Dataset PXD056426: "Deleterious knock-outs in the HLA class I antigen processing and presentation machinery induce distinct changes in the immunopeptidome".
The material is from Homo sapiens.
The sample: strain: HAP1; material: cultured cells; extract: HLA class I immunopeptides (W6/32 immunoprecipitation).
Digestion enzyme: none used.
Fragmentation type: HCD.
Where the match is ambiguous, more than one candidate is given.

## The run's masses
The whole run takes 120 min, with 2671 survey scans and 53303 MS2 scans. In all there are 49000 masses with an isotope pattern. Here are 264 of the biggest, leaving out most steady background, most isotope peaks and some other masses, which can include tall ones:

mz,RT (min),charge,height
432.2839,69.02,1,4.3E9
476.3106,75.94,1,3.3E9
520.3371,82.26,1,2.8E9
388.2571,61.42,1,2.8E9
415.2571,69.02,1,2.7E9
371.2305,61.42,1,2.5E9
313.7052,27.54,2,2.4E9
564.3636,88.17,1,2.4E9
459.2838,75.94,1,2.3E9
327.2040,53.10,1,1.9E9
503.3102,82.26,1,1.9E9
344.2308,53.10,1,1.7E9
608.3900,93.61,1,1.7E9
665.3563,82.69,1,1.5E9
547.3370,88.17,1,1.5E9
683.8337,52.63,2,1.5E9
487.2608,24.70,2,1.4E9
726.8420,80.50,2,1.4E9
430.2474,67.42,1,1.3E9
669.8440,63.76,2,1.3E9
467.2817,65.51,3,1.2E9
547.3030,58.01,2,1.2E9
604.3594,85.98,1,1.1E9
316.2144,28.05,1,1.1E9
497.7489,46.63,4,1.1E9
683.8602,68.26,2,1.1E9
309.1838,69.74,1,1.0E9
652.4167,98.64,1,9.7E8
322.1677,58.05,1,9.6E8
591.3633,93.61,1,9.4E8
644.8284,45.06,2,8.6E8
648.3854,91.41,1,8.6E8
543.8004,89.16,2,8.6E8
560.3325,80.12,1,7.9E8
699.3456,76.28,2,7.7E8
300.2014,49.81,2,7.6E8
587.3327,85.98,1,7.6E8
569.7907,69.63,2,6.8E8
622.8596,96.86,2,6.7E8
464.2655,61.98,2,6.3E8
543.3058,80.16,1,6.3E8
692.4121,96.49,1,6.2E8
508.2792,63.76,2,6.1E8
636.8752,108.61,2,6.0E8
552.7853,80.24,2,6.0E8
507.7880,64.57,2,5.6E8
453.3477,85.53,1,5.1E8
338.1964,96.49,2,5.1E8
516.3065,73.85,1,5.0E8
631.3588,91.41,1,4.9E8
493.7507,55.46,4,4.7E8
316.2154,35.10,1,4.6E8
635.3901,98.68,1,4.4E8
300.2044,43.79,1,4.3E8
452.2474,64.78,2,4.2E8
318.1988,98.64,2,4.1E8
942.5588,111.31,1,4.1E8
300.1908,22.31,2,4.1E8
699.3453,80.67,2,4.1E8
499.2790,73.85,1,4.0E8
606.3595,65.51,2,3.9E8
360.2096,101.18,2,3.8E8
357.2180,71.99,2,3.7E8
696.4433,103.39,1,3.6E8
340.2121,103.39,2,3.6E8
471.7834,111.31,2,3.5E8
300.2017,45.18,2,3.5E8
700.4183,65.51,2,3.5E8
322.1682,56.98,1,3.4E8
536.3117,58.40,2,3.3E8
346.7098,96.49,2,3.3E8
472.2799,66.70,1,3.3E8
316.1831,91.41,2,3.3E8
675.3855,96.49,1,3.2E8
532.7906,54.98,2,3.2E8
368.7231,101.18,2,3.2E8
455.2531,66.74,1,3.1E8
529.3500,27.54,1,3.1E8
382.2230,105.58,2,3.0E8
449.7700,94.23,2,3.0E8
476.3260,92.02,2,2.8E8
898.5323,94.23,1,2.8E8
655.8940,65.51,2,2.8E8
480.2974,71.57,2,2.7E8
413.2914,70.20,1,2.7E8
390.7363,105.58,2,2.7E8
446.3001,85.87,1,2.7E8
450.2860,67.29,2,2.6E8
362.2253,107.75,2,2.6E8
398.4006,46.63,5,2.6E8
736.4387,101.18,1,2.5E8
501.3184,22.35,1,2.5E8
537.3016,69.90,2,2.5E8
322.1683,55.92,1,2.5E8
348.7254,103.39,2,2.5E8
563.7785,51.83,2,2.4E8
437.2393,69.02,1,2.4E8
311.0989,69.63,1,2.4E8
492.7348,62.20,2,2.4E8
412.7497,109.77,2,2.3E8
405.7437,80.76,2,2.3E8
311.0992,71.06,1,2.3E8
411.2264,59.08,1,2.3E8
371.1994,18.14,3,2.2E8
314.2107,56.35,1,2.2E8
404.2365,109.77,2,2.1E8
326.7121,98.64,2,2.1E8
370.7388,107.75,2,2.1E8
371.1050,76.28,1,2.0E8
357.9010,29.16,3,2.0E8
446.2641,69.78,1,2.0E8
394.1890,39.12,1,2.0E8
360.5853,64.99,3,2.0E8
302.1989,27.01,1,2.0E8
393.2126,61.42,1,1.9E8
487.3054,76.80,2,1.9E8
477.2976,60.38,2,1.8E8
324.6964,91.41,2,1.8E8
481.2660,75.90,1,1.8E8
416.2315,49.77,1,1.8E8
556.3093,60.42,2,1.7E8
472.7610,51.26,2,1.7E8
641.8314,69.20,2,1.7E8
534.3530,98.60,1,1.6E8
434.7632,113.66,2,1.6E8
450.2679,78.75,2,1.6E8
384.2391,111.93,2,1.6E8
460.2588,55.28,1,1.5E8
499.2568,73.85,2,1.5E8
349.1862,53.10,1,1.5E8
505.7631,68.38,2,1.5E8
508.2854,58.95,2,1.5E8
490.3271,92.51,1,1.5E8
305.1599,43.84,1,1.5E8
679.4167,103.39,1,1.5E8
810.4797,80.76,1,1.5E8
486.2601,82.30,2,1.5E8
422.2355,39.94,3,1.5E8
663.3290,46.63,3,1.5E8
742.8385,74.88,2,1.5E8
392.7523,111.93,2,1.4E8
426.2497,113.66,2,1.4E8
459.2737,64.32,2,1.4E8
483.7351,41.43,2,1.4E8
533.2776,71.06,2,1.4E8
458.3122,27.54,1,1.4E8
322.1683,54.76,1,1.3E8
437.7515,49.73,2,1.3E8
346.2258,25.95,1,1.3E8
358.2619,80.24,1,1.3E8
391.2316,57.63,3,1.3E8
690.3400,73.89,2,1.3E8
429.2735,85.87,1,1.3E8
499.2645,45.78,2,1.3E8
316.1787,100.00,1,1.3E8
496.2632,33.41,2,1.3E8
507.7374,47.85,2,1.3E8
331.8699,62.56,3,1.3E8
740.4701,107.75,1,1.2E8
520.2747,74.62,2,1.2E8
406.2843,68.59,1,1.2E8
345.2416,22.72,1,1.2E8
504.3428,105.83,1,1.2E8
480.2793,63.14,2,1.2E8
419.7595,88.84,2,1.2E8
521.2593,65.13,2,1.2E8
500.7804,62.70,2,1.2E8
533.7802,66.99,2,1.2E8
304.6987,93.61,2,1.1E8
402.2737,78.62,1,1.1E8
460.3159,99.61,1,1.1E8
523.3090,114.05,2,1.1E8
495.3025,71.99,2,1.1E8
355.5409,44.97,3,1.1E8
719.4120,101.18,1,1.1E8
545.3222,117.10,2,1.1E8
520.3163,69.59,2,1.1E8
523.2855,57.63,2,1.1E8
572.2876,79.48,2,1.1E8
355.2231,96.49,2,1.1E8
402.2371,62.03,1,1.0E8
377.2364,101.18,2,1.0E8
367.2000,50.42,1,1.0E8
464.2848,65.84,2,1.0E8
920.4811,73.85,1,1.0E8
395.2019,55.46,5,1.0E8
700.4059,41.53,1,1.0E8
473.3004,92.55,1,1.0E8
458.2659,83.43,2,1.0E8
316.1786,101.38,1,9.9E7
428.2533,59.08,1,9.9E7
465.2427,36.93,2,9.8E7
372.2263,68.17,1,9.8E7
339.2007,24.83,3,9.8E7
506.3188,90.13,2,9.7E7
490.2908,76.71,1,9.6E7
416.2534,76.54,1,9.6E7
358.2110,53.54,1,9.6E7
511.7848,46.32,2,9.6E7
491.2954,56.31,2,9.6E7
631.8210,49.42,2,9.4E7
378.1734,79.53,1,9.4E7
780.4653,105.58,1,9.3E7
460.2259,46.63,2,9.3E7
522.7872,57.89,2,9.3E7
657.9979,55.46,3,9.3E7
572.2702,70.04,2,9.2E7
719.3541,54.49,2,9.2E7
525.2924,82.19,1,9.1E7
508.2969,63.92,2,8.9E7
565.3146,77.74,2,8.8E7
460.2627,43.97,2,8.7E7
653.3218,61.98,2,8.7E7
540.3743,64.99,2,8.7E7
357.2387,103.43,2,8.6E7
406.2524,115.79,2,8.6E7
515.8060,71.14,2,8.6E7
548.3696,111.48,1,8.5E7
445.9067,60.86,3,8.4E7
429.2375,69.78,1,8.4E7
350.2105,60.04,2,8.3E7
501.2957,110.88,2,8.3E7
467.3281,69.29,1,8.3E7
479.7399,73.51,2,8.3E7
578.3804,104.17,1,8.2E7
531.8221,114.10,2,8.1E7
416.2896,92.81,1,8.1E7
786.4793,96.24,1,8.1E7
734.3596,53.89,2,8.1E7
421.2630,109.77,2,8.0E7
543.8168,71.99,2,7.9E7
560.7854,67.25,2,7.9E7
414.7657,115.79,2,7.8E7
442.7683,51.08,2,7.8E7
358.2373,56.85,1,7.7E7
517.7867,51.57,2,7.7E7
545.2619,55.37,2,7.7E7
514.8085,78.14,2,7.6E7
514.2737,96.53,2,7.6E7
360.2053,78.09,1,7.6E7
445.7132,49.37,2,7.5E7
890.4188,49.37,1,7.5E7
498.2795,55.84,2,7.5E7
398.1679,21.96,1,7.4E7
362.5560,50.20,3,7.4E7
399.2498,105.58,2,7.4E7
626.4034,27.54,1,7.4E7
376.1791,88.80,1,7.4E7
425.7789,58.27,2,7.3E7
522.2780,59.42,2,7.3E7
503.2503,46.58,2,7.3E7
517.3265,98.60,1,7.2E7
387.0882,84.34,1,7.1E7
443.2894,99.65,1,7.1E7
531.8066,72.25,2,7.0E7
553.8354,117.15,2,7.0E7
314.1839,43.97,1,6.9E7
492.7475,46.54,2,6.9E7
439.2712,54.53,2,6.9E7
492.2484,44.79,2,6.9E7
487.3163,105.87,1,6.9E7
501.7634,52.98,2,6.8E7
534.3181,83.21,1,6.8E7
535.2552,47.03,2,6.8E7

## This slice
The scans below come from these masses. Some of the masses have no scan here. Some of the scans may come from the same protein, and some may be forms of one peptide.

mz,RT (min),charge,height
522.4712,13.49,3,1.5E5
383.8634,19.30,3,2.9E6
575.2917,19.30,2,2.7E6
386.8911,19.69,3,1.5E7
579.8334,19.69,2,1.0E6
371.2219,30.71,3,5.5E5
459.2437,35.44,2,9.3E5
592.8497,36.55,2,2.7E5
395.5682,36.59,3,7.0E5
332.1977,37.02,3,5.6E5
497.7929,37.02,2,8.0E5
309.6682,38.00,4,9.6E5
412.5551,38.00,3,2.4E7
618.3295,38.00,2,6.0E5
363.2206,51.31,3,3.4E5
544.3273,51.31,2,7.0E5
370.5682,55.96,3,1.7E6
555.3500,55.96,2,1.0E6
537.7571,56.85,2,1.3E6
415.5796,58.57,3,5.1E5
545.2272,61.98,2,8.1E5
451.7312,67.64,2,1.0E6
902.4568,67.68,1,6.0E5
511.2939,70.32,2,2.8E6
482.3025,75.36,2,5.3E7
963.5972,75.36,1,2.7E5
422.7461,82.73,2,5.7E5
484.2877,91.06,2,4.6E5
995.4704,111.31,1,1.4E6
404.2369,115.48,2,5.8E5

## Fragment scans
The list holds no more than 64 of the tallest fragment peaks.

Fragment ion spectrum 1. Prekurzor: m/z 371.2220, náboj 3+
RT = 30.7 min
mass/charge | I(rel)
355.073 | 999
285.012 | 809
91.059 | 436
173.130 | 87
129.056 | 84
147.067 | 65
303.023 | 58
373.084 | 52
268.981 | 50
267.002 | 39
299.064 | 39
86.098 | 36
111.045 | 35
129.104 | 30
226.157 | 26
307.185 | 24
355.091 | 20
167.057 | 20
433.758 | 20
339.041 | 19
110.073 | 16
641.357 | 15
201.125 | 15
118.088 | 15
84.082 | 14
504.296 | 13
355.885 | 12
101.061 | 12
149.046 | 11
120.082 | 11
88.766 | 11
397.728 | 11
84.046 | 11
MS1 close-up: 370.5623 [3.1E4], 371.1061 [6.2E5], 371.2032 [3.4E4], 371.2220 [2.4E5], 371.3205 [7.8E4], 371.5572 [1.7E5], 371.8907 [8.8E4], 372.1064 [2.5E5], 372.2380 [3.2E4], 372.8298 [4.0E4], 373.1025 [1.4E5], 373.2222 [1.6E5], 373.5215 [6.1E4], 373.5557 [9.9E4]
Annotated peaks: a_2 173.13 | Imm-L/I 86.10 | b_7^2+ 433.76 | Imm-H 110.07 | b_5 641.36 | b_2 201.13 | y_1 118.09 | Imm-K-17 84.08 | b_4 504.30 | Imm-F 120.08 | Imm-Q-17 84.05
Proposed sequence: SLFRHPKQV
Certainty: 90%
Protein: tRNA-uridine aminocarboxypropyltransferase 2 (DTWD2, Q8NBA8)

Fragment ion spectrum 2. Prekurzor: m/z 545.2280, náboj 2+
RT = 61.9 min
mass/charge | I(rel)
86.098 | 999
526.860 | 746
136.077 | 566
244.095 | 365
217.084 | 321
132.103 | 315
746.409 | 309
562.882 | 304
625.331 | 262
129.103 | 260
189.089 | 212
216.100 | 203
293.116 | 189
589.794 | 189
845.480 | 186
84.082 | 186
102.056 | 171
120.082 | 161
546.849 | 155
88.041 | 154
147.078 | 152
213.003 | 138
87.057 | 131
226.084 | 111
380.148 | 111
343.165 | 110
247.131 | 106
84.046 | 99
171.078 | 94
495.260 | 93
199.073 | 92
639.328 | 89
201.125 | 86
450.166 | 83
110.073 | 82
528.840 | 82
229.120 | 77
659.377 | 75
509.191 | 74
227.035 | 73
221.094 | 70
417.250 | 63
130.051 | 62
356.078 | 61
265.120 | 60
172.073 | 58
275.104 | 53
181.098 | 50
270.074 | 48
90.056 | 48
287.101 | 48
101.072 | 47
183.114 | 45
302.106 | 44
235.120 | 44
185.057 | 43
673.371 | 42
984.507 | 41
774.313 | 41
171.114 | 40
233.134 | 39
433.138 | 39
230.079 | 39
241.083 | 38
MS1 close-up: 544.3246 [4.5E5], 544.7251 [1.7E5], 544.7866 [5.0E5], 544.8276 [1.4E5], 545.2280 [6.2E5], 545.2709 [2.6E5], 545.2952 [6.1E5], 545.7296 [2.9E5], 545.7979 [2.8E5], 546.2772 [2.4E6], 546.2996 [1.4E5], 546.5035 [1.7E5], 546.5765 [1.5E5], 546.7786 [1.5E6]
Annotated peaks: Imm-L/I 86.10 | Imm-Y 136.08 | b_2 217.08 | y_1 132.10 | a_2 189.09 | Imm-E 102.06 | Imm-D 88.04 | Imm-N 87.06 | b_3 380.15 | y_3-18 343.17 | y_2 247.13 | Imm-E-18 84.05 | b_2-18 199.07 | internal-YGND 450.17 | y_2-18 229.12 | b_4 509.19 | internal-GND 287.10
Proposed sequence: SEYEYGNDL
Certainty: 99%
Protein: Zinc finger protein 215 (ZNF215, Q9UL58)

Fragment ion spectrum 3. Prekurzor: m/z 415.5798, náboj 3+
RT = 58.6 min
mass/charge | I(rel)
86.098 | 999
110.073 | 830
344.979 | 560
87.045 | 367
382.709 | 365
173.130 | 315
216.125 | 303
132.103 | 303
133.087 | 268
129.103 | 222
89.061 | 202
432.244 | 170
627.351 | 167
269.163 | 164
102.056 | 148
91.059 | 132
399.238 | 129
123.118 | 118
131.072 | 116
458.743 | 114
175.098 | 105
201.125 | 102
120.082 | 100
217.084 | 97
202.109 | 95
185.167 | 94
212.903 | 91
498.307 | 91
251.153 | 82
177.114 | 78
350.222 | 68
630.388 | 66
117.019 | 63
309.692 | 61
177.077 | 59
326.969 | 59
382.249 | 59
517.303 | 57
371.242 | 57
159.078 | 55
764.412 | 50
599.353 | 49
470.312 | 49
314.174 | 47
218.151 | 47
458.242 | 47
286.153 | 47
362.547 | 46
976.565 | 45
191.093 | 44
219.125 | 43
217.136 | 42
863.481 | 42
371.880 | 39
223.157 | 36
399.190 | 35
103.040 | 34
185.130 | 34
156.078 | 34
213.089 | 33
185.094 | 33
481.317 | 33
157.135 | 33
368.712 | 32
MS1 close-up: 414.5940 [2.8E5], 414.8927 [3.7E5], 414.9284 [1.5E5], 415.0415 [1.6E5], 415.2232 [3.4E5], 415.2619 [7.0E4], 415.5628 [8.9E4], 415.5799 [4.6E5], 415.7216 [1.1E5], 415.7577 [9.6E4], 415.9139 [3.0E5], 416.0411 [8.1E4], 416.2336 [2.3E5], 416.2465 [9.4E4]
Annotated peaks: Imm-L/I 86.10 | Imm-H 110.07 | b_6^2+ 382.71 | y_1 132.10 | b_7^2+ 432.24 | b_5 627.35 | y_2 269.16 | Imm-E 102.06 | b_3 399.24 | b_4 498.31 | y_2-18 251.15 | internal-HVI 350.22 | y_5^2+ 309.69 | y_3 382.25 | a_3 371.24 | b_6 764.41 | a_5 599.35 | a_4 470.31 | b_2 286.15 | b_8 976.57 | b_7 863.48 | y_4 481.32
Proposed sequence: REIVEHVIHL
Certainty: 99%
Protein: Hydroxylysine kinase (HYKK, A2RU49)

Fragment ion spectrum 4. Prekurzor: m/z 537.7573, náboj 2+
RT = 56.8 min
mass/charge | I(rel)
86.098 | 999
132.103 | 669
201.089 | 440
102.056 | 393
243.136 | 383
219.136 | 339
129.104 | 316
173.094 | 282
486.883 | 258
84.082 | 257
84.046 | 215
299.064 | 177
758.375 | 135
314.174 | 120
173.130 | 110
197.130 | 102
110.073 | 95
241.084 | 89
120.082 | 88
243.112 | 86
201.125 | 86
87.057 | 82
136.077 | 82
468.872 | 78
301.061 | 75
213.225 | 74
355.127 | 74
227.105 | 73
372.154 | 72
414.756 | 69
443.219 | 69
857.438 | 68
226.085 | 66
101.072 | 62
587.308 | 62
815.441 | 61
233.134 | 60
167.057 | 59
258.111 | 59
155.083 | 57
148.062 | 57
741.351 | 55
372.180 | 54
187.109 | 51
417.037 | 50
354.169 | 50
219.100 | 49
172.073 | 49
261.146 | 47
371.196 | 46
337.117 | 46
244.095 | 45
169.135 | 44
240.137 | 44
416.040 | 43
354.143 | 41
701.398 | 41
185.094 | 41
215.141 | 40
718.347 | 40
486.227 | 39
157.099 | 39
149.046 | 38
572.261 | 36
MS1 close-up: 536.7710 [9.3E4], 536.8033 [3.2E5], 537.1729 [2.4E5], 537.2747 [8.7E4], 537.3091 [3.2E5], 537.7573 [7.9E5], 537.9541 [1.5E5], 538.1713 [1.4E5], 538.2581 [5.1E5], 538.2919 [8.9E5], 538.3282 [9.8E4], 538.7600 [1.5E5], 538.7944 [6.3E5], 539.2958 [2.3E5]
Annotated peaks: Imm-L/I 86.10 | y_1 132.10 | b_2 201.09 | Imm-E 102.06 | y_2-18 243.14 | a_2 173.09 | Imm-E-18 84.05 | b_3 314.17 | Imm-N 87.06 | internal-ENQ 372.15 | b_4 443.22 | Imm-Q 101.07 | y_3-17 372.18 | y_2 261.15 | y_3-18 371.20 | internal-ENQ-18 354.14 | y_4-17 486.23 | b_5 572.26
Proposed sequence: AELEENQEL
Certainty: 99%
Protein: E3 ubiquitin-protein ligase BRE1B (RNF40, O75150)

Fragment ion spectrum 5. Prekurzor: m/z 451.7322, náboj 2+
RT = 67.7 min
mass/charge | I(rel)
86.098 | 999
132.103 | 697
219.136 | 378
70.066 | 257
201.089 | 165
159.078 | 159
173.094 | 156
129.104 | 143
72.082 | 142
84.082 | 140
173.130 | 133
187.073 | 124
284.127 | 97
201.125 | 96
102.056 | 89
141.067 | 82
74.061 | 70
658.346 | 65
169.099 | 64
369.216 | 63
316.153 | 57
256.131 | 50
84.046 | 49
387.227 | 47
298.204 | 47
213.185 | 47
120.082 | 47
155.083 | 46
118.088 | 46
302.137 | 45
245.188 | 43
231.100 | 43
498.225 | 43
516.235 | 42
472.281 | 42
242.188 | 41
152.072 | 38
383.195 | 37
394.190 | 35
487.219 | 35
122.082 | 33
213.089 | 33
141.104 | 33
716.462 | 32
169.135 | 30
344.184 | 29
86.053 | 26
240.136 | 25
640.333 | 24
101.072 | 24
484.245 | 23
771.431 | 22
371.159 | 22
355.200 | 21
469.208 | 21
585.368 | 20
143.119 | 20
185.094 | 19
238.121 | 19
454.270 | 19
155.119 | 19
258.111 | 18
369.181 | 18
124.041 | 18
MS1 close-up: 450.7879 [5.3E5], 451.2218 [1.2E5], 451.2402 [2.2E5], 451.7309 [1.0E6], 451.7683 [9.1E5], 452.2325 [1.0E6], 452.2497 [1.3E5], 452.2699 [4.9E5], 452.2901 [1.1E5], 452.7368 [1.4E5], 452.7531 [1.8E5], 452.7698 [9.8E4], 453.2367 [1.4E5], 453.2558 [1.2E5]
Annotated peaks: Imm-L/I 86.10 | y_1 132.10 | y_2 219.14 | Imm-P 70.07 | b_2 201.09 | internal-AS 159.08 | a_2 173.09 | Imm-V 72.08 | b_3-18 284.13 | y_2-18 201.13 | Imm-E 102.06 | internal-AS-18 141.07 | Imm-T 74.06 | internal-PA 169.10 | y_4-18 369.22 | internal-TVD 316.15 | internal-PAS 256.13 | Imm-E-18 84.05 | y_4 387.23 | b_3 302.14 | internal-ET 231.10 | b_5-18 498.23 | b_5 516.24 | b_4-18 383.20 | internal-DP 213.09 | internal-PA-28 141.10 | y_5-18 484.25 | internal-DPAS 371.16 | internal-DP-28 185.09 | internal-PAS-18 238.12
Proposed sequence: AETVDPASL
Certainty: 99%
Protein: Fascin (FSCN1, Q16658)

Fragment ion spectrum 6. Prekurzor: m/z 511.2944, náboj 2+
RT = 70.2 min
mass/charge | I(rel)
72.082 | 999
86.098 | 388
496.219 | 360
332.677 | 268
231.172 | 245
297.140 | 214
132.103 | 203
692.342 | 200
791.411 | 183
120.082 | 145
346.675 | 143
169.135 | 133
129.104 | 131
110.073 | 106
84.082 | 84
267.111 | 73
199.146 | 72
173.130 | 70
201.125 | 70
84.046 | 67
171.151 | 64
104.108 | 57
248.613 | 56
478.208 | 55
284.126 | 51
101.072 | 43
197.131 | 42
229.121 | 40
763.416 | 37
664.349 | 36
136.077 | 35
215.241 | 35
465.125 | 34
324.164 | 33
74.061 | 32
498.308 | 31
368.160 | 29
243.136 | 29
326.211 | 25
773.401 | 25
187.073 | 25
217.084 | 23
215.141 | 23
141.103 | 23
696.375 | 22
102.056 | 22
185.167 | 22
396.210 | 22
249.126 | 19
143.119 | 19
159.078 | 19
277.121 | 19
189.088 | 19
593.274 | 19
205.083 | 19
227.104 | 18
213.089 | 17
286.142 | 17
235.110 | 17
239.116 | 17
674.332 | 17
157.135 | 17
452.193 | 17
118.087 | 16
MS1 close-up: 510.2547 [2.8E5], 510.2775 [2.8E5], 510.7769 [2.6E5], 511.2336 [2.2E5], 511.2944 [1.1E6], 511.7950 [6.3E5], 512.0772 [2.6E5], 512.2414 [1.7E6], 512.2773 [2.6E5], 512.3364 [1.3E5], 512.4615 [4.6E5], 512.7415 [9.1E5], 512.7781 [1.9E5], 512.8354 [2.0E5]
Annotated peaks: Imm-V 72.08 | Imm-L/I 86.10 | b_4 496.22 | y_2 231.17 | b_5^2+ 297.14 | y_1 132.10 | b_6 692.34 | b_7 791.41 | b_6^2+ 346.68 | internal-PV-28 169.14 | Imm-H 110.07 | b_2 267.11 | internal-VV 199.15 | Imm-E-18 84.05 | internal-VV-28 171.15 | b_4^2+ 248.61 | b_4-18 478.21 | Imm-Q 101.07 | internal-PV 197.13 | a_7 763.42 | a_6 664.35 | Imm-T 74.06 | b_3 368.16 | b_7-18 773.40 | Imm-E 102.06 | b_7^2+ 396.21 | b_5 593.27 | a_2 239.12 | b_6-18 674.33
Proposed sequence: HETQPVVVL
Certainty: 99%
Protein: Protocadherin-23 (DCHS2, Q6V1P9)

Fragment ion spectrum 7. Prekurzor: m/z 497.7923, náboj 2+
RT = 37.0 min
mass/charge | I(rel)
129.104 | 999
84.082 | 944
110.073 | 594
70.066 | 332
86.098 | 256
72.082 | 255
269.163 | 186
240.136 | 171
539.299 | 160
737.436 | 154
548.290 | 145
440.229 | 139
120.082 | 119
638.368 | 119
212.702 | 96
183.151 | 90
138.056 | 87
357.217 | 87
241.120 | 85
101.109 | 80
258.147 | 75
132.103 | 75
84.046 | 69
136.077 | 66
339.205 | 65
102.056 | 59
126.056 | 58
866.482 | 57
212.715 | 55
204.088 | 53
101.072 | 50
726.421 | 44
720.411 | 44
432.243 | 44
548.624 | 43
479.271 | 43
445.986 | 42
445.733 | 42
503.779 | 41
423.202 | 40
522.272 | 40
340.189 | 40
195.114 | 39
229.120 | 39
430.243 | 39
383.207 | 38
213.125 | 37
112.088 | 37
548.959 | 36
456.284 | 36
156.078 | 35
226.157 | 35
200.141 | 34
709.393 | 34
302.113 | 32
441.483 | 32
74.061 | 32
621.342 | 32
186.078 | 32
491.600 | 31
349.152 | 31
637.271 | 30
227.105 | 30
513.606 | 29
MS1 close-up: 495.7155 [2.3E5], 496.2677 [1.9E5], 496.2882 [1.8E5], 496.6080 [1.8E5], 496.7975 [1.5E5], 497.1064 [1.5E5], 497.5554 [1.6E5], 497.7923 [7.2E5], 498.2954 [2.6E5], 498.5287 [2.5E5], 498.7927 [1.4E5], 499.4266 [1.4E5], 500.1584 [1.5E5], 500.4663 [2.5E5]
Annotated peaks: Imm-K-17 84.08 | Imm-H 110.07 | Imm-L/I 86.10 | Imm-V 72.08 | y_2 269.16 | b_2-18 240.14 | y_5 539.30 | y_7 737.44 | y_4 440.23 | y_6 638.37 | b_3 357.22 | b_2-17 241.12 | a_1 101.11 | b_2 258.15 | y_1 132.10 | Imm-E-18 84.05 | b_3-18 339.21 | Imm-E 102.06 | y_8 866.48 | b_7 726.42 | y_7-17 720.41 | b_8^2+ 432.24 | y_4-17 423.20 | y_5-17 522.27 | b_3-17 340.19 | internal-EV 229.12 | y_3 383.21 | b_4 456.28 | b_7-17 709.39 | y_6-17 621.34
Proposed sequence: KEVVVGNHL
Certainty: 99%
Protein: Cyclin-dependent kinase 10 (CDK10, Q15131)

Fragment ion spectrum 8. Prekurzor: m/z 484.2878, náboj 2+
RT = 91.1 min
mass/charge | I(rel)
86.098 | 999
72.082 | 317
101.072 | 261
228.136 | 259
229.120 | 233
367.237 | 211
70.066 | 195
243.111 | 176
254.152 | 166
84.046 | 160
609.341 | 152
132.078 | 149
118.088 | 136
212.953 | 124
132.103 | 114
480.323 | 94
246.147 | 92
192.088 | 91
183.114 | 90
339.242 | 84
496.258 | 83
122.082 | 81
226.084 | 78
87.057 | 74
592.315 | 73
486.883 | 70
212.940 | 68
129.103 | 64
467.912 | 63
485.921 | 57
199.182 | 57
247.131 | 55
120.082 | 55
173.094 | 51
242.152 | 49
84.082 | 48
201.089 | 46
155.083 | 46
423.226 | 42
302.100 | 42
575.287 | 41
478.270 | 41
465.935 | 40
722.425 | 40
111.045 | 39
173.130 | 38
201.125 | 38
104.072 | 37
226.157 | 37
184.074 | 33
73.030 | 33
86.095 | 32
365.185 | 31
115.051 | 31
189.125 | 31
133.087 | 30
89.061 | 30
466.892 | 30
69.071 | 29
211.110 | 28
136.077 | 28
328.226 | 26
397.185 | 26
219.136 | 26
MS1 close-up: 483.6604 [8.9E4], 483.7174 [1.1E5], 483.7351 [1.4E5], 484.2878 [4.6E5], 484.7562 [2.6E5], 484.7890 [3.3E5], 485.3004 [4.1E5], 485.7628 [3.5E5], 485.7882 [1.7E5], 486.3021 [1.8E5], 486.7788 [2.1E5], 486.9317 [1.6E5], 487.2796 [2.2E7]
Annotated peaks: Imm-L/I 86.10 | Imm-V 72.08 | Imm-Q 101.07 | y_2-18 228.14 | y_2-17 229.12 | internal-PGVL 367.24 | Imm-P 70.07 | b_2 243.11 | internal-PGV 254.15 | Imm-Q-17 84.05 | b_6 609.34 | y_1 118.09 | internal-PGVLI 480.32 | y_2 246.15 | b_5 496.26 | b_2-17 226.08 | a_1 87.06 | b_6-17 592.32 | internal-IQ 242.15 | internal-PG 155.08 | b_7 722.43 | b_4 397.19
Proposed sequence: NQPGVLIQV
Certainty: 99%
Protein: Heat shock cognate 71 kDa protein (HSPA8, P11142) (or a close relative)

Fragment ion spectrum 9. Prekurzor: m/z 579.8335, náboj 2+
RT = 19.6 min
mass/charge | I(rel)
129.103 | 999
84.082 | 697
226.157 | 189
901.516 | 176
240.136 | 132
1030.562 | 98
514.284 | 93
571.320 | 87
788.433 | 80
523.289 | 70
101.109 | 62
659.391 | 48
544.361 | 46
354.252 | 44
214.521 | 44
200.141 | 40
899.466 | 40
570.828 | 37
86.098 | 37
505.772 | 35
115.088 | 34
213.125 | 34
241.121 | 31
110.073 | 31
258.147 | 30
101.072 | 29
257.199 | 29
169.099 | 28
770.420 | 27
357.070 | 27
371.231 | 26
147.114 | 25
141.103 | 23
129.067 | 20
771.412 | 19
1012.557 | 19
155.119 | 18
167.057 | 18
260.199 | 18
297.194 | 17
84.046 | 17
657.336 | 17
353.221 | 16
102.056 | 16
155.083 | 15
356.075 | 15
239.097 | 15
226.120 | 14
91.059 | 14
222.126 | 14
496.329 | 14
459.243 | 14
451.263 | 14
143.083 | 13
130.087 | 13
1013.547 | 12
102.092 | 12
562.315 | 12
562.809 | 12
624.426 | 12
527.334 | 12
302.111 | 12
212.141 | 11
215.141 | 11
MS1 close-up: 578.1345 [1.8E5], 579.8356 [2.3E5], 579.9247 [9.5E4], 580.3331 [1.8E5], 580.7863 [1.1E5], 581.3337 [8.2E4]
Annotated peaks: Imm-K-17 84.08 | y_7 901.52 | b_2-18 240.14 | y_8 1030.56 | b_8^2+ 514.28 | precursor-17^2+ 571.32 | y_6 788.43 | a_1 101.11 | y_5 659.39 | y_4 544.36 | b_7 899.47 | precursor-18^2+ 570.83 | Imm-L/I 86.10 | b_8-17^2+ 505.77 | b_2-17 241.12 | b_2 258.15 | Imm-Q 101.07 | y_6-18 770.42 | b_3 371.23 | b_6 771.41 | y_8-18 1012.56 | y_2 260.20 | Imm-E-18 84.05 | b_3-18 353.22 | Imm-E 102.06 | y_7^2+ 451.26 | y_8-18 M+1 1013.55 | y_4-17 527.33
Proposed sequence: KEIEDRQKL
Certainty: 99%
Protein: Something about silencing protein 10 (UTP3, Q9NQZ2)

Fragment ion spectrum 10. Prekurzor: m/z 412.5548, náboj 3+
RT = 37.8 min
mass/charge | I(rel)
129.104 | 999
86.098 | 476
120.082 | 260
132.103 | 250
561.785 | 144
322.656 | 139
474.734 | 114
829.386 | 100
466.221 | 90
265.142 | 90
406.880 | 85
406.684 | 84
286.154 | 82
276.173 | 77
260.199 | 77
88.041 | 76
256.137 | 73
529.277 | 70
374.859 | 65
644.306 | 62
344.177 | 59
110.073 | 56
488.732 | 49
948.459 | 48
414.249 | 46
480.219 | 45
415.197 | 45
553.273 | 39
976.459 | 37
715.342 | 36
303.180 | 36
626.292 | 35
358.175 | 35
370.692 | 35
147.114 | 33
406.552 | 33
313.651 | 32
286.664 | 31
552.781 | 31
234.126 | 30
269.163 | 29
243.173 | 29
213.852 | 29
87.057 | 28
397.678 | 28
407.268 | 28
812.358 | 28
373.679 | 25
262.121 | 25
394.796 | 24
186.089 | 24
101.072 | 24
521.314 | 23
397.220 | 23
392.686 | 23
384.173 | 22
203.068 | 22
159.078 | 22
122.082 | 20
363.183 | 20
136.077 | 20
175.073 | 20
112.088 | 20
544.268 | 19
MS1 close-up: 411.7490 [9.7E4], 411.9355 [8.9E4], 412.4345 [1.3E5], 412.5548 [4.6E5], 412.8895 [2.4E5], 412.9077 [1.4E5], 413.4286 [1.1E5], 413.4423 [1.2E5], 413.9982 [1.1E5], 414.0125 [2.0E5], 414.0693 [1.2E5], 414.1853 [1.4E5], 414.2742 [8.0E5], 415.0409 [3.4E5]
Annotated peaks: Imm-L/I 86.10 | Imm-F 120.08 | y_1 132.10 | b_5^2+ 322.66 | b_7 829.39 | b_4^2+ 265.14 | precursor-17^3+ 406.88 | b_7-17^2+ 406.68 | b_2 286.15 | internal-FK 276.17 | y_2 260.20 | Imm-D 88.04 | b_4-18^2+ 256.14 | b_4 529.28 | b_5 644.31 | b_8^2+ 488.73 | a_8 948.46 | b_3 414.25 | b_8-17^2+ 480.22 | b_7^2+ 415.20 | b_9^2+ M+1 553.27 | b_8 976.46 | b_6 715.34 | b_5-18 626.29 | b_6^2+ 358.18 | precursor-18^3+ 406.55 | b_5-18^2+ 313.65 | b_9^2+ 552.78 | internal-NF-28 234.13 | y_2-17 243.17 | Imm-N 87.06 | y_3 407.27 | b_7-17 812.36 | internal-NF 262.12 | internal-AN 186.09 | y_4 521.31 | b_3-17 397.22 | Imm-R-17 112.09 | b_9-17^2+ 544.27
Proposed sequence: REKDDANFKL
Certainty: 99%
Protein: E3 ubiquitin-protein ligase BRE1B (RNF40, O75150) (or a close relative)

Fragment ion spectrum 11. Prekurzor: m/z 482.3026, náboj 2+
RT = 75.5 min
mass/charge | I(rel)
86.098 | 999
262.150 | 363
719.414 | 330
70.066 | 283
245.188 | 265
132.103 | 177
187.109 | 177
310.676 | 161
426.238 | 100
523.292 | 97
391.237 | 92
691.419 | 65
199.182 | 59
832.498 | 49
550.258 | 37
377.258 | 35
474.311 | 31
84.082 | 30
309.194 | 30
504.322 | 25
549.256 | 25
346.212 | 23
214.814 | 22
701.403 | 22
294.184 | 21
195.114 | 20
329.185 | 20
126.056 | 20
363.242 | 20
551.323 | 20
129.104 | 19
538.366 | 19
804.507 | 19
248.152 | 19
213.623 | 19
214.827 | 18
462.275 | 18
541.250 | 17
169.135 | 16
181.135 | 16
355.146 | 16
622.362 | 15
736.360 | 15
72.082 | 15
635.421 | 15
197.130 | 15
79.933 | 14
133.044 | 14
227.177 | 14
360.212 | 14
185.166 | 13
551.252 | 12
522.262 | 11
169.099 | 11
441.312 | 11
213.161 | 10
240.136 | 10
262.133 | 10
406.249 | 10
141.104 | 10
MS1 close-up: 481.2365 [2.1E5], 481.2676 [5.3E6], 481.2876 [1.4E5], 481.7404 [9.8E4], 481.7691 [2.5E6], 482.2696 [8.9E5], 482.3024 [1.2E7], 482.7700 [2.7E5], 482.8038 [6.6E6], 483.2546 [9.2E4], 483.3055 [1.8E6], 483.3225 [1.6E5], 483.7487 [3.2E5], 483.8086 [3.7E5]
Annotated peaks: Imm-L/I 86.10 | b_5^2+ 262.15 | b_7 719.41 | Imm-P 70.07 | y_2 245.19 | y_1 132.10 | b_6^2+ 310.68 | b_4 426.24 | b_5 523.29 | internal-PPPV 391.24 | a_7 691.42 | b_8 832.50 | Imm-K-17 84.08 | internal-PPPVL 504.32 | b_7-18 701.40 | internal-PPV 294.18 | internal-PP 195.11 | b_3 329.19 | y_5 538.37 | a_8 804.51 | b_4^2+ 213.62 | internal-PV-28 169.14 | Imm-V 72.08 | y_6 635.42 | internal-PV 197.13 | y_2-18 227.18 | b_7^2+ 360.21 | internal-VL-28 185.17 | internal-AP 169.10 | y_4 441.31 | internal-VL 213.16 | b_2-18 240.14 | internal-AP-28 141.10
Proposed sequence: KEAPPPVLL
Certainty: 99%
Protein: Protein PRRC2A (PRRC2A, P48634)

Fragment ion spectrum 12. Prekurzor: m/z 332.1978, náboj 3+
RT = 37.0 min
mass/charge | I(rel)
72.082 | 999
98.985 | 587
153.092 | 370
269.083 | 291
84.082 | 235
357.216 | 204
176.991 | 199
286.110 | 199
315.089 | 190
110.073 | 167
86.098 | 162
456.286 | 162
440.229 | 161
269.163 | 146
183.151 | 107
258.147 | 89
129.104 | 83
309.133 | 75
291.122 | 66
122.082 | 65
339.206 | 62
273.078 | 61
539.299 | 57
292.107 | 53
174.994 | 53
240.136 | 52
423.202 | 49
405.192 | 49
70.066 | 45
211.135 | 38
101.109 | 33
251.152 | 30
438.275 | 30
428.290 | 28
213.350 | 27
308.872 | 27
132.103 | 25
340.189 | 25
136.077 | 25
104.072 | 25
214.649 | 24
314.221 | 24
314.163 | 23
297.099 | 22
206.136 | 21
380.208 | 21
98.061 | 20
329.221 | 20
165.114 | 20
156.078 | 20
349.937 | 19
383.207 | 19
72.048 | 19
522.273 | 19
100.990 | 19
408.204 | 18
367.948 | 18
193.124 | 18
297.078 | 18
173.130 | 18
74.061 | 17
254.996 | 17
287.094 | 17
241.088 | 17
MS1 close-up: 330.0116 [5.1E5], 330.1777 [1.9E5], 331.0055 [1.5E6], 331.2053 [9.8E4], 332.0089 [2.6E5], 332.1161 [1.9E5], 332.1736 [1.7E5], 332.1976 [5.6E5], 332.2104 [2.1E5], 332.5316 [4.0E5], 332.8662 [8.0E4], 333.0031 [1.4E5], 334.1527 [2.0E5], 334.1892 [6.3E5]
Same neutral mass as scan 7, in a different charge state and at about the same time. Recurring here: scan 7's b_2, b_3, b_4, y_1, y_2, y_3, y_4 and y_5.
Annotated peaks: Imm-V 72.08 | Imm-K-17 84.08 | b_3 357.22 | Imm-H 110.07 | Imm-L/I 86.10 | b_4 456.29 | y_4 440.23 | y_2 269.16 | b_2 258.15 | internal-GNH 309.13 | b_3-18 339.21 | y_5 539.30 | b_2-18 240.14 | y_4-17 423.20 | a_1 101.11 | y_2-18 251.15 | b_4-18 438.28 | a_4 428.29 | y_1 132.10 | b_3-17 340.19 | a_3 329.22 | y_3 383.21 | y_5-17 522.27 | internal-VGNH 408.20
Proposed sequence: KEVVVGNHL
Certainty: 99%
Protein: Cyclin-dependent kinase 10 (CDK10, Q15131)

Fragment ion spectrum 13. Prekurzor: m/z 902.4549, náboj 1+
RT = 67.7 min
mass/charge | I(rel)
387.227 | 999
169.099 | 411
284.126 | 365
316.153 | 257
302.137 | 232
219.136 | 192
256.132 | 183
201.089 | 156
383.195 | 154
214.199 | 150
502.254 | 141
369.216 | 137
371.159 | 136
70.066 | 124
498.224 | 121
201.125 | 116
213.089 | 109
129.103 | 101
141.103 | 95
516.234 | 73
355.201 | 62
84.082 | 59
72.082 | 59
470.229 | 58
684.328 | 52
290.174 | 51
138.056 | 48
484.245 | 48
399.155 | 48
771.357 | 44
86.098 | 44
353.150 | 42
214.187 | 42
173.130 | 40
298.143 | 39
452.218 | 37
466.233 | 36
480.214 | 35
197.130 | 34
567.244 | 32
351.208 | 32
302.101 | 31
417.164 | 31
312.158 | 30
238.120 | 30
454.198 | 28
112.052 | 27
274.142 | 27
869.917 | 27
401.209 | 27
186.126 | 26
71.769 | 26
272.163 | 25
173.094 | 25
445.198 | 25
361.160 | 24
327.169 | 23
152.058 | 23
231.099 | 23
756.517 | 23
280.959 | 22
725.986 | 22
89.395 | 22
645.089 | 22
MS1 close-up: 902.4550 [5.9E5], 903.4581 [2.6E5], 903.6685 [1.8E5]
Same neutral mass as scan 5, at another charge and at about the same time. Shared peaks include scan 5's b_2, b_3, b_5, y_2 and y_4.
Annotated peaks: y_4 387.23 | internal-PA 169.10 | internal-DPA 284.13 | internal-TVD 316.15 | b_3 302.14 | y_2 219.14 | internal-PAS 256.13 | b_2 201.09 | b_4-18 383.20 | y_5 502.25 | y_4-18 369.22 | internal-DPAS 371.16 | Imm-P 70.07 | b_5-18 498.22 | y_2-18 201.13 | internal-DP 213.09 | internal-PA-28 141.10 | b_5 516.23 | Imm-V 72.08 | b_7 684.33 | y_3 290.17 | y_5-18 484.25 | b_8 771.36 | Imm-L/I 86.10 | internal-TVD-18 298.14 | internal-VDP 312.16 | internal-PAS-18 238.12 | a_3 274.14 | b_4 401.21 | y_3-18 272.16 | a_2 173.09 | internal-ETVD 445.20 | internal-ET 231.10
Proposed sequence: AETVDPASL
Certainty: 99%
Protein: Fascin (FSCN1, Q16658)

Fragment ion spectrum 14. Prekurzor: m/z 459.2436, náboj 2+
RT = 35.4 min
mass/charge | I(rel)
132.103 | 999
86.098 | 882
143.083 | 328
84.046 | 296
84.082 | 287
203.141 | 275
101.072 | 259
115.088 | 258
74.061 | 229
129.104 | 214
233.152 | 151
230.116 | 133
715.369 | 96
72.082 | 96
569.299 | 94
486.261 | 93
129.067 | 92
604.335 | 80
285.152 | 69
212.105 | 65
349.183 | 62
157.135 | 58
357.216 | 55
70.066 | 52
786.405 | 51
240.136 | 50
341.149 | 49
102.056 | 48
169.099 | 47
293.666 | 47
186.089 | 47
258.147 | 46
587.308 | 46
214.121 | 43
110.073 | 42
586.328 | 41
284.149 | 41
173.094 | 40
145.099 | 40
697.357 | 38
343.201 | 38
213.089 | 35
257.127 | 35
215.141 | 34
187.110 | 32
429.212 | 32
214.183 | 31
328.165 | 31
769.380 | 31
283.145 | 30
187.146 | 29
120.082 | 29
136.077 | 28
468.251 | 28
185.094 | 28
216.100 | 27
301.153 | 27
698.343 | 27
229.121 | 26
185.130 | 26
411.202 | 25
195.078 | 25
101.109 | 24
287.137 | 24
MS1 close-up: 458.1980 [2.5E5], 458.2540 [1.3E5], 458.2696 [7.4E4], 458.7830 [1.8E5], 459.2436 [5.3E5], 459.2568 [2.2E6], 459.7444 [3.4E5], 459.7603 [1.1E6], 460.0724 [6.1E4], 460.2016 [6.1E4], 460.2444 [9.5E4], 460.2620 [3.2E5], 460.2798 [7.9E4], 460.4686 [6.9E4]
Annotated peaks: y_1 132.10 | Imm-L/I 86.10 | b_2 143.08 | Imm-Q-17 84.05 | Imm-Q 101.07 | a_2 115.09 | Imm-T 74.06 | y_2 233.15 | internal-TQ 230.12 | internal-TQ-18 212.11 | internal-AN 186.09 | b_3 214.12 | y_3-18 343.20 | internal-QQ 257.13 | y_2-18 215.14 | b_5 429.21 | b_4 328.17 | internal-NT 216.10 | b_5-18 411.20 | internal-ANT 287.14
Proposed sequence: AAANTQQTL
Certainty: 99%
Protein: Splicing factor 3B subunit 3 (SF3B3, Q15393)

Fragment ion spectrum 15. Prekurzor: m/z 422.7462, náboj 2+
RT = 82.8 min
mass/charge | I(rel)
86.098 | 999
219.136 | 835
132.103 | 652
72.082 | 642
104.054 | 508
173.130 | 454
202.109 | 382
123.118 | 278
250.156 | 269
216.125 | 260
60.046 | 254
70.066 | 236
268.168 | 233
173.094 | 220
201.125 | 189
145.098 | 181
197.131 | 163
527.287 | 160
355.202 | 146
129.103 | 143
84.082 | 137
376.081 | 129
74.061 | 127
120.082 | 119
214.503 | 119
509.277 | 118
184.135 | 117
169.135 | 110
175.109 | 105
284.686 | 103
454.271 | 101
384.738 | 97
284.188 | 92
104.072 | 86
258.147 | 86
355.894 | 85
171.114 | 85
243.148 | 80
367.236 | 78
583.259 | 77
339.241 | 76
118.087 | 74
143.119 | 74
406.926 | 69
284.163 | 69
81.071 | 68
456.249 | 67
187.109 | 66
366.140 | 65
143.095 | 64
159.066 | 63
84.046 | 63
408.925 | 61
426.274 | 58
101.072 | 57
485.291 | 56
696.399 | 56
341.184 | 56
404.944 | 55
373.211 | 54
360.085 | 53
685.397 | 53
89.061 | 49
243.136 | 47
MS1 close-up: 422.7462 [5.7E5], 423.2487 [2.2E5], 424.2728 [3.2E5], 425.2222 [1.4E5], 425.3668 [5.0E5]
Annotated peaks: Imm-L/I 86.10 | y_2 219.14 | y_1 132.10 | Imm-V 72.08 | Imm-S 60.05 | Imm-P 70.07 | internal-PVA 268.17 | b_2 173.09 | y_2-18 201.13 | a_2 145.10 | internal-PV 197.13 | b_6 527.29 | internal-ASPV 355.20 | a_1 74.06 | b_6-18 509.28 | internal-PV-28 169.14 | internal-PVAVS 454.27 | internal-AVS 258.15 | internal-VA 171.11 | internal-PVAV 367.24 | internal-VA-28 143.12 | internal-SPV 284.16 | b_5 456.25 | internal-VS 187.11
Proposed sequence: TASPVAVSL
Certainty: 99%
Protein: Pericentriolar material 1 protein (PCM1, Q15154)

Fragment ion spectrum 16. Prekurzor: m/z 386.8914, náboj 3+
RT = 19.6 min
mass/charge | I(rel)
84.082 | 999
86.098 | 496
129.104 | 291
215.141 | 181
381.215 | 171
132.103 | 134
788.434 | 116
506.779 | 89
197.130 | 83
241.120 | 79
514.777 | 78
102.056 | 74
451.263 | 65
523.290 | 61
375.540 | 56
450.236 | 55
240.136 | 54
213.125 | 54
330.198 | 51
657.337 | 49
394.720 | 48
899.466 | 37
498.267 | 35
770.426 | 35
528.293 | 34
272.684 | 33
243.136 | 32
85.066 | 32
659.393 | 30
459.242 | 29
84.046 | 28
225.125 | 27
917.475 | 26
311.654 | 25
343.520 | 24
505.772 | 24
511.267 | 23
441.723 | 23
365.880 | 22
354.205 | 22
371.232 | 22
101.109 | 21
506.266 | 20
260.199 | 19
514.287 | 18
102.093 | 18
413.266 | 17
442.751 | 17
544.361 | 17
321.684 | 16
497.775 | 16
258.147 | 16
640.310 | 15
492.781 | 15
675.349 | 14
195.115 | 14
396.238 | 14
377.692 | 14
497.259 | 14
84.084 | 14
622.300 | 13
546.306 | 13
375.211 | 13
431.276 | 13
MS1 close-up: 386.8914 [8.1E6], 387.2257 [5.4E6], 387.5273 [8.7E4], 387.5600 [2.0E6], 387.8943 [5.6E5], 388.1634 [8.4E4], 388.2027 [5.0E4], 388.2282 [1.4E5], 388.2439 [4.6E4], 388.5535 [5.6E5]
The same neutral mass as scan 9, at another charge and at about the same time. The peaks in common include scan 9's b_3, b_7, b_8^2+, y_2, y_4, y_5, y_6 and y_7^2+.
Annotated peaks: Imm-K-17 84.08 | Imm-L/I 86.10 | internal-EI-28 215.14 | precursor-17^3+ 381.22 | y_1 132.10 | y_6 788.43 | y_8-18^2+ 506.78 | b_2-17 241.12 | Imm-E 102.06 | y_7^2+ 451.26 | b_7^2+ 450.24 | b_2-18 240.14 | y_5^2+ 330.20 | y_6^2+ 394.72 | b_7 899.47 | y_6-18 770.43 | internal-DRQK 528.29 | y_4^2+ 272.68 | internal-EI 243.14 | y_5 659.39 | Imm-E-18 84.05 | internal-EI-18 225.13 | b_8-17^2+ 505.77 | b_7-17^2+ 441.72 | b_3-17 354.21 | b_3 371.23 | a_1 101.11 | b_8-17^2+ M+1 506.27 | y_2 260.20 | b_8^2+ 514.29 | internal-RQK 413.27 | y_7-17^2+ 442.75 | y_4 544.36 | y_5-17^2+ 321.68 | b_2 258.15 | b_6-17^2+ 377.69
Proposed sequence: KEIEDRQKL
Certainty: 99%
Protein: Something about silencing protein 10 (UTP3, Q9NQZ2)

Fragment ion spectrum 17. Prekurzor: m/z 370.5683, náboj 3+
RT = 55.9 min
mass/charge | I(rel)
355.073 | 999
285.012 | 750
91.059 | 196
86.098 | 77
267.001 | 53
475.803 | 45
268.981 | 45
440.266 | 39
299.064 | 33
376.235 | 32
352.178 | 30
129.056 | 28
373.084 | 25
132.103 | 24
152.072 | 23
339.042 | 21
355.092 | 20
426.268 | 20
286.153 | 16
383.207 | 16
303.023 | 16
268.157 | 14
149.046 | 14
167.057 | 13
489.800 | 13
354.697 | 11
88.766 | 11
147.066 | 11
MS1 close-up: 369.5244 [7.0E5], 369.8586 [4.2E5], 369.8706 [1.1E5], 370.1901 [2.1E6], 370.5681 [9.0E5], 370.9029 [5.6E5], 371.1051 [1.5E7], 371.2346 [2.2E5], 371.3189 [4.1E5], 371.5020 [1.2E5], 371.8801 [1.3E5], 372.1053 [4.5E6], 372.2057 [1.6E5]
Annotated peaks: Imm-L/I 86.10 | b_7^2+ 440.27 | b_6^2+ 376.24 | y_1 132.10 | b_2 286.15 | b_3 383.21 | b_8^2+ 489.80
Proposed sequence: REPLVRQVL
Certainty: 90%
Protein: Transcription elongation factor SPT6 (SUPT6H, Q7KZ85)

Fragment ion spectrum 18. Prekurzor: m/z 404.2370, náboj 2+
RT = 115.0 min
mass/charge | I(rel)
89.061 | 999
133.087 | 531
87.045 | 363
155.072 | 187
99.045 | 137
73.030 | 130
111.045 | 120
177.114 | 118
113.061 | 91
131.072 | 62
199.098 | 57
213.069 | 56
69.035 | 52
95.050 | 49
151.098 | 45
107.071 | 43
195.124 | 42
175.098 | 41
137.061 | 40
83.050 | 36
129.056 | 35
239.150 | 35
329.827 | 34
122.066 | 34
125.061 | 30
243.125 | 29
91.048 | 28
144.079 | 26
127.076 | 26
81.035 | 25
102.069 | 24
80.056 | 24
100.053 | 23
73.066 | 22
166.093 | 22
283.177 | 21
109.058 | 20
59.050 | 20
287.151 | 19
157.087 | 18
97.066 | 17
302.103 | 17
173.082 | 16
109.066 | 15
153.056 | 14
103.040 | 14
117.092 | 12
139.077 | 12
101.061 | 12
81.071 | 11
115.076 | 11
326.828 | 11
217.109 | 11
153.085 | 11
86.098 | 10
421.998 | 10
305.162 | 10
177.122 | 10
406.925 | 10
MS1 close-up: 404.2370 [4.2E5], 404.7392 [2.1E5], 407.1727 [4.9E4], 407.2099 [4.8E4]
Annotated peaks: -
Proposed sequence: not identified

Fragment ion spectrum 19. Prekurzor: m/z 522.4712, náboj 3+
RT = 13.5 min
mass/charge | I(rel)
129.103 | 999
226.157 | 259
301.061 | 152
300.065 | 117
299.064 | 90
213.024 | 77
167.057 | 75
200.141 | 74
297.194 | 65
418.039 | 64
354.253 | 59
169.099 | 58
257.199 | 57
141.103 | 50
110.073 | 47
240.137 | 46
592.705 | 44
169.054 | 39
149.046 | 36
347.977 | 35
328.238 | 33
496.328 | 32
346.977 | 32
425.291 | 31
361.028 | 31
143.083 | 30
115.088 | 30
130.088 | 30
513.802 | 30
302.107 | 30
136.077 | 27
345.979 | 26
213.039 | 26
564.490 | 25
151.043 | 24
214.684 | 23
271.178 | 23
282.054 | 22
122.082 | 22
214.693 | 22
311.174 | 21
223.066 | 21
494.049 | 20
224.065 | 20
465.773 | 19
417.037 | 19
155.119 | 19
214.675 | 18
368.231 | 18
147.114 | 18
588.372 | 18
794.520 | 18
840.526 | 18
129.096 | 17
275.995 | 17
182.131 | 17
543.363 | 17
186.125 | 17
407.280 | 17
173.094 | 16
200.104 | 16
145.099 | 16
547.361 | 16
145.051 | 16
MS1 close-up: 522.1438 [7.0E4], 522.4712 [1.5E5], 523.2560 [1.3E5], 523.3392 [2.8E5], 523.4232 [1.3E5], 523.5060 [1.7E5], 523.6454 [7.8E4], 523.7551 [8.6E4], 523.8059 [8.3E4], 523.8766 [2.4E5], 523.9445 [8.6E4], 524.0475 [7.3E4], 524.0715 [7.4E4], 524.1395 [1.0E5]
Annotated peaks: -
Proposed sequence: no confident match

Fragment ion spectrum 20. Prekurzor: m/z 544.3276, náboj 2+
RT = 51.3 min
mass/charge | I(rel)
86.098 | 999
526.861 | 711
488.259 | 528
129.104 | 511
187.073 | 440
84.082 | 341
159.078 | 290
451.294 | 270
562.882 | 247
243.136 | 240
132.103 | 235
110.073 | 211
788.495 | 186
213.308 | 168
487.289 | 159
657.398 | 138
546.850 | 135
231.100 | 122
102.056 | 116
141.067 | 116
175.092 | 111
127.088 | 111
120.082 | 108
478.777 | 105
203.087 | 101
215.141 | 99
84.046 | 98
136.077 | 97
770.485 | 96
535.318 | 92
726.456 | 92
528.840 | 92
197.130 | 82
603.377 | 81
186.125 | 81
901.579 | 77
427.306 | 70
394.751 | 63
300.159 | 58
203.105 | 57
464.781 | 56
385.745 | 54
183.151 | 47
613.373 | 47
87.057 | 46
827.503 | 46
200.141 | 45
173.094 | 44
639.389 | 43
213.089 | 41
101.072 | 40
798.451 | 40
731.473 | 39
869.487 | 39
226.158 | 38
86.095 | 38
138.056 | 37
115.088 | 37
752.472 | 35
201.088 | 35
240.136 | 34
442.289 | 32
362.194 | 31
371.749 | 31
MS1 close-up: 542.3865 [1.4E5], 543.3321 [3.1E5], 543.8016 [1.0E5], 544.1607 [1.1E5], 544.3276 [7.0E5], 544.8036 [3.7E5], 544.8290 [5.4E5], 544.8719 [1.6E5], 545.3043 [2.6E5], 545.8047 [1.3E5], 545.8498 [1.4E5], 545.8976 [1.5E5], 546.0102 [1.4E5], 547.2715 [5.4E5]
Annotated peaks: Imm-L/I 86.10 | b_2 187.07 | Imm-K-17 84.08 | a_2 159.08 | y_8^2+ 451.29 | y_2-18 243.14 | y_1 132.10 | y_7 788.50 | internal-TE 231.10 | Imm-E 102.06 | b_9^2+ 478.78 | internal-IT 215.14 | Imm-E-18 84.05 | y_7-18 770.49 | precursor-18^2+ 535.32 | b_7 726.46 | internal-IT-18 197.13 | y_5 603.38 | internal-GK 186.13 | y_8 901.58 | internal-LGKK 427.31 | y_7^2+ 394.75 | b_3 300.16 | internal-TE-28 203.11 | y_7-18^2+ 385.75 | b_6 613.37 | b_8 827.50 | internal-TE-18 213.09 | y_6 731.47 | y_8-18^2+ 442.29 | y_3 362.19
Proposed sequence: GELGKKITEL
Certainty: 99%
Protein: Uveal autoantigen with coiled-coil domains and ankyrin repeats (UACA, Q9BZF9)

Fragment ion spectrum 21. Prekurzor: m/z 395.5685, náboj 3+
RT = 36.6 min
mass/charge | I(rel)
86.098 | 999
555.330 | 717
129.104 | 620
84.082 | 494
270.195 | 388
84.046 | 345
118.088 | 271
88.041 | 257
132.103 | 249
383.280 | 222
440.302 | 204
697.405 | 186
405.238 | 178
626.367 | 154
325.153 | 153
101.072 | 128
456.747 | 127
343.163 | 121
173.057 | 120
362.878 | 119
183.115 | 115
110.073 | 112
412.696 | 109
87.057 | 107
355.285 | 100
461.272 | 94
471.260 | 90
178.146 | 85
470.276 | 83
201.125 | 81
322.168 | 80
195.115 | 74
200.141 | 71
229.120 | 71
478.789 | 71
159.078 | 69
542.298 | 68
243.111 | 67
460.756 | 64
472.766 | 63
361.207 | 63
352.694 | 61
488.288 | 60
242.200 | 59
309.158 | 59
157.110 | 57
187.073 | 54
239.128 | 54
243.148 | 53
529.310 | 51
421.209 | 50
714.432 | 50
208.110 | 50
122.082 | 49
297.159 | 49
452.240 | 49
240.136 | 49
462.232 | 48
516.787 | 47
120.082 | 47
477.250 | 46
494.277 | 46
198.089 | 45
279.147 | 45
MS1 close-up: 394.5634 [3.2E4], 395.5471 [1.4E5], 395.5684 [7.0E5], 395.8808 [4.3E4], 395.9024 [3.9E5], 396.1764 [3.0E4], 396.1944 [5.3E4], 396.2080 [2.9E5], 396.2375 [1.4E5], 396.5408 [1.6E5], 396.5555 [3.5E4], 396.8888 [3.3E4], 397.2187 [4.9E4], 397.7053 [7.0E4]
Annotated peaks: Imm-L/I 86.10 | b_5 555.33 | Imm-K-17 84.08 | b_2 270.20 | Imm-Q-17 84.05 | y_1 118.09 | Imm-D 88.04 | b_3 383.28 | b_4 440.30 | b_7 697.41 | b_6 626.37 | Imm-Q 101.07 | y_3-17 343.16 | internal-GD 173.06 | Imm-N 87.06 | a_3 355.29 | b_9-18^2+ 461.27 | y_4-17 471.26 | b_9^2+ 470.28 | internal-AK 200.14 | y_2-17 229.12 | internal-DA-28 159.08 | y_5-17 542.30 | internal-NQ 243.11 | y_4 488.29 | a_2 242.20 | internal-DA 187.07 | internal-KN 243.15
Proposed sequence: RLIGDAAKNQV
Certainty: 99%
Protein: Heat shock cognate 71 kDa protein (HSPA8, P11142) (or a close relative)

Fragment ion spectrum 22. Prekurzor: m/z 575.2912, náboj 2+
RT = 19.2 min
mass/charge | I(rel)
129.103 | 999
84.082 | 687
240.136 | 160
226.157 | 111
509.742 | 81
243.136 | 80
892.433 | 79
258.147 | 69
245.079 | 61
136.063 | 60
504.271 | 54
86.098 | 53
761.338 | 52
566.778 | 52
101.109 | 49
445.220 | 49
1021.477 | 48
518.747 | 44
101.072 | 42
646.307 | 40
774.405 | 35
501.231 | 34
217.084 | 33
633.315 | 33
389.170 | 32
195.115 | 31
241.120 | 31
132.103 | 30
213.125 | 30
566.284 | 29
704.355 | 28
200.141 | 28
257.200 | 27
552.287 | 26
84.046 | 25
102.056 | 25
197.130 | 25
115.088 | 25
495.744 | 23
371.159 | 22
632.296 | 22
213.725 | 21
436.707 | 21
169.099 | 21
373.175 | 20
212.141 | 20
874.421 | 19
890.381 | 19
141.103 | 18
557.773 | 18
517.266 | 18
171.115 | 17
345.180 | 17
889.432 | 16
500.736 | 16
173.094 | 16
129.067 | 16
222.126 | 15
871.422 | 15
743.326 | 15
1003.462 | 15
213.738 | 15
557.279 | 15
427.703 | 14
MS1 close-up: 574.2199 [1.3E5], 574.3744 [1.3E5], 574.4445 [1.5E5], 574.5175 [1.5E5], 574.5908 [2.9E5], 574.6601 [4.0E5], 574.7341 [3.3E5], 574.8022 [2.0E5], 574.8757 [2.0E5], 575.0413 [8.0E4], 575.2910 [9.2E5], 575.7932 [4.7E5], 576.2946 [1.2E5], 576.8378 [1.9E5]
Annotated peaks: Imm-K-17 84.08 | b_2-18 240.14 | b_9^2+ 509.74 | y_2-18 243.14 | y_8 892.43 | b_2 258.15 | y_4 504.27 | Imm-L/I 86.10 | precursor-17^2+ 566.78 | a_1 101.11 | b_8^2+ 445.22 | y_9 1021.48 | b_6 646.31 | b_7 774.41 | b_9-17^2+ 501.23 | y_5 633.32 | internal-ESTA 389.17 | b_2-17 241.12 | y_1 132.10 | precursor-18^2+ 566.28 | y_6 704.36 | Imm-E-18 84.05 | Imm-E 102.06 | b_8-17^2+ 436.71 | internal-EKD 373.18 | y_8-18 874.42 | b_5 517.27 | b_3 345.18 | b_8 889.43 | b_9-18^2+ 500.74 | b_8-18 871.42 | y_9-18 1003.46
Proposed sequence: KESTAEKDEL
Certainty: 99%
Protein: Endoplasmin (HSP90B1, P14625) (or a close relative)

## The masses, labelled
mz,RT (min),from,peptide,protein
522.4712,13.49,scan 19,no label,-
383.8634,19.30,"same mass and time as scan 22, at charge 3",KESTAEKDEL,HSP90B1 (or a close relative)
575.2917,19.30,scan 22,KESTAEKDEL,HSP90B1 (or a close relative)
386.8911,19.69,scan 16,KEIEDRQKL,UTP3
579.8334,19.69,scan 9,KEIEDRQKL,UTP3
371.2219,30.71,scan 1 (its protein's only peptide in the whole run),SLFRHPKQV,DTWD2 (rests on one peptide)
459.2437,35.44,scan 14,AAANTQQTL,SF3B3
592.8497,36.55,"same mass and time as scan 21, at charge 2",RLIGDAAKNQV,HSPA8 (or a close relative)
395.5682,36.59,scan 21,RLIGDAAKNQV,HSPA8 (or a close relative)
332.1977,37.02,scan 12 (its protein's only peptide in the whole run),KEVVVGNHL,CDK10 (rests on one peptide)
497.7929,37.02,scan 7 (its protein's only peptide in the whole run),KEVVVGNHL,CDK10 (rests on one peptide)
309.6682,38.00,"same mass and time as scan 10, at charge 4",REKDDANFKL,RNF40 (or a close relative)
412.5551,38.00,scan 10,REKDDANFKL,RNF40 (or a close relative)
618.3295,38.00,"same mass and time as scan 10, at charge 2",REKDDANFKL,RNF40 (or a close relative)
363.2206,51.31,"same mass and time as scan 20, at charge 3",GELGKKITEL,UACA
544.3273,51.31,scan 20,GELGKKITEL,UACA
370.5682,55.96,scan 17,REPLVRQVL,SUPT6H
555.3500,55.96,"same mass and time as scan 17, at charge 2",REPLVRQVL,SUPT6H
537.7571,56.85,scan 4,AELEENQEL,RNF40
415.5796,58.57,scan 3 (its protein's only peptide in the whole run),REIVEHVIHL,HYKK (rests on one peptide)
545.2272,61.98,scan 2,SEYEYGNDL,ZNF215
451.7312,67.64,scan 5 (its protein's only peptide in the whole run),AETVDPASL,FSCN1 (rests on one peptide)
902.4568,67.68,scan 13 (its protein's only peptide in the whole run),AETVDPASL,FSCN1 (rests on one peptide)
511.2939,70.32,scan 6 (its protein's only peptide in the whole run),HETQPVVVL,DCHS2 (rests on one peptide)
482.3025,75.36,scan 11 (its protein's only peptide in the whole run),KEAPPPVLL,PRRC2A (rests on one peptide)
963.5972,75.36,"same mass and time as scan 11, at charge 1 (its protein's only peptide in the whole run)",KEAPPPVLL,PRRC2A (rests on one peptide)
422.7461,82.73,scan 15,TASPVAVSL,PCM1
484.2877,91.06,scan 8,NQPGVLIQV,HSPA8 (or a close relative)
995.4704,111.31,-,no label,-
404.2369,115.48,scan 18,no label,-

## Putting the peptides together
- Scans 4 and 10: 2 peptides of E3 ubiquitin-protein ligase BRE1B (RNF40, O75150). These scans cover residues 337-345 and 780-789 of its 1001 residues. 1 of the peptides could also come from a close relative.
- Scans 8 and 21: 2 peptides of Heat shock cognate 71 kDa protein (HSPA8, P11142). These scans cover residues 49-59 and 434-442 of its 646 residues. Each could also come from a close relative.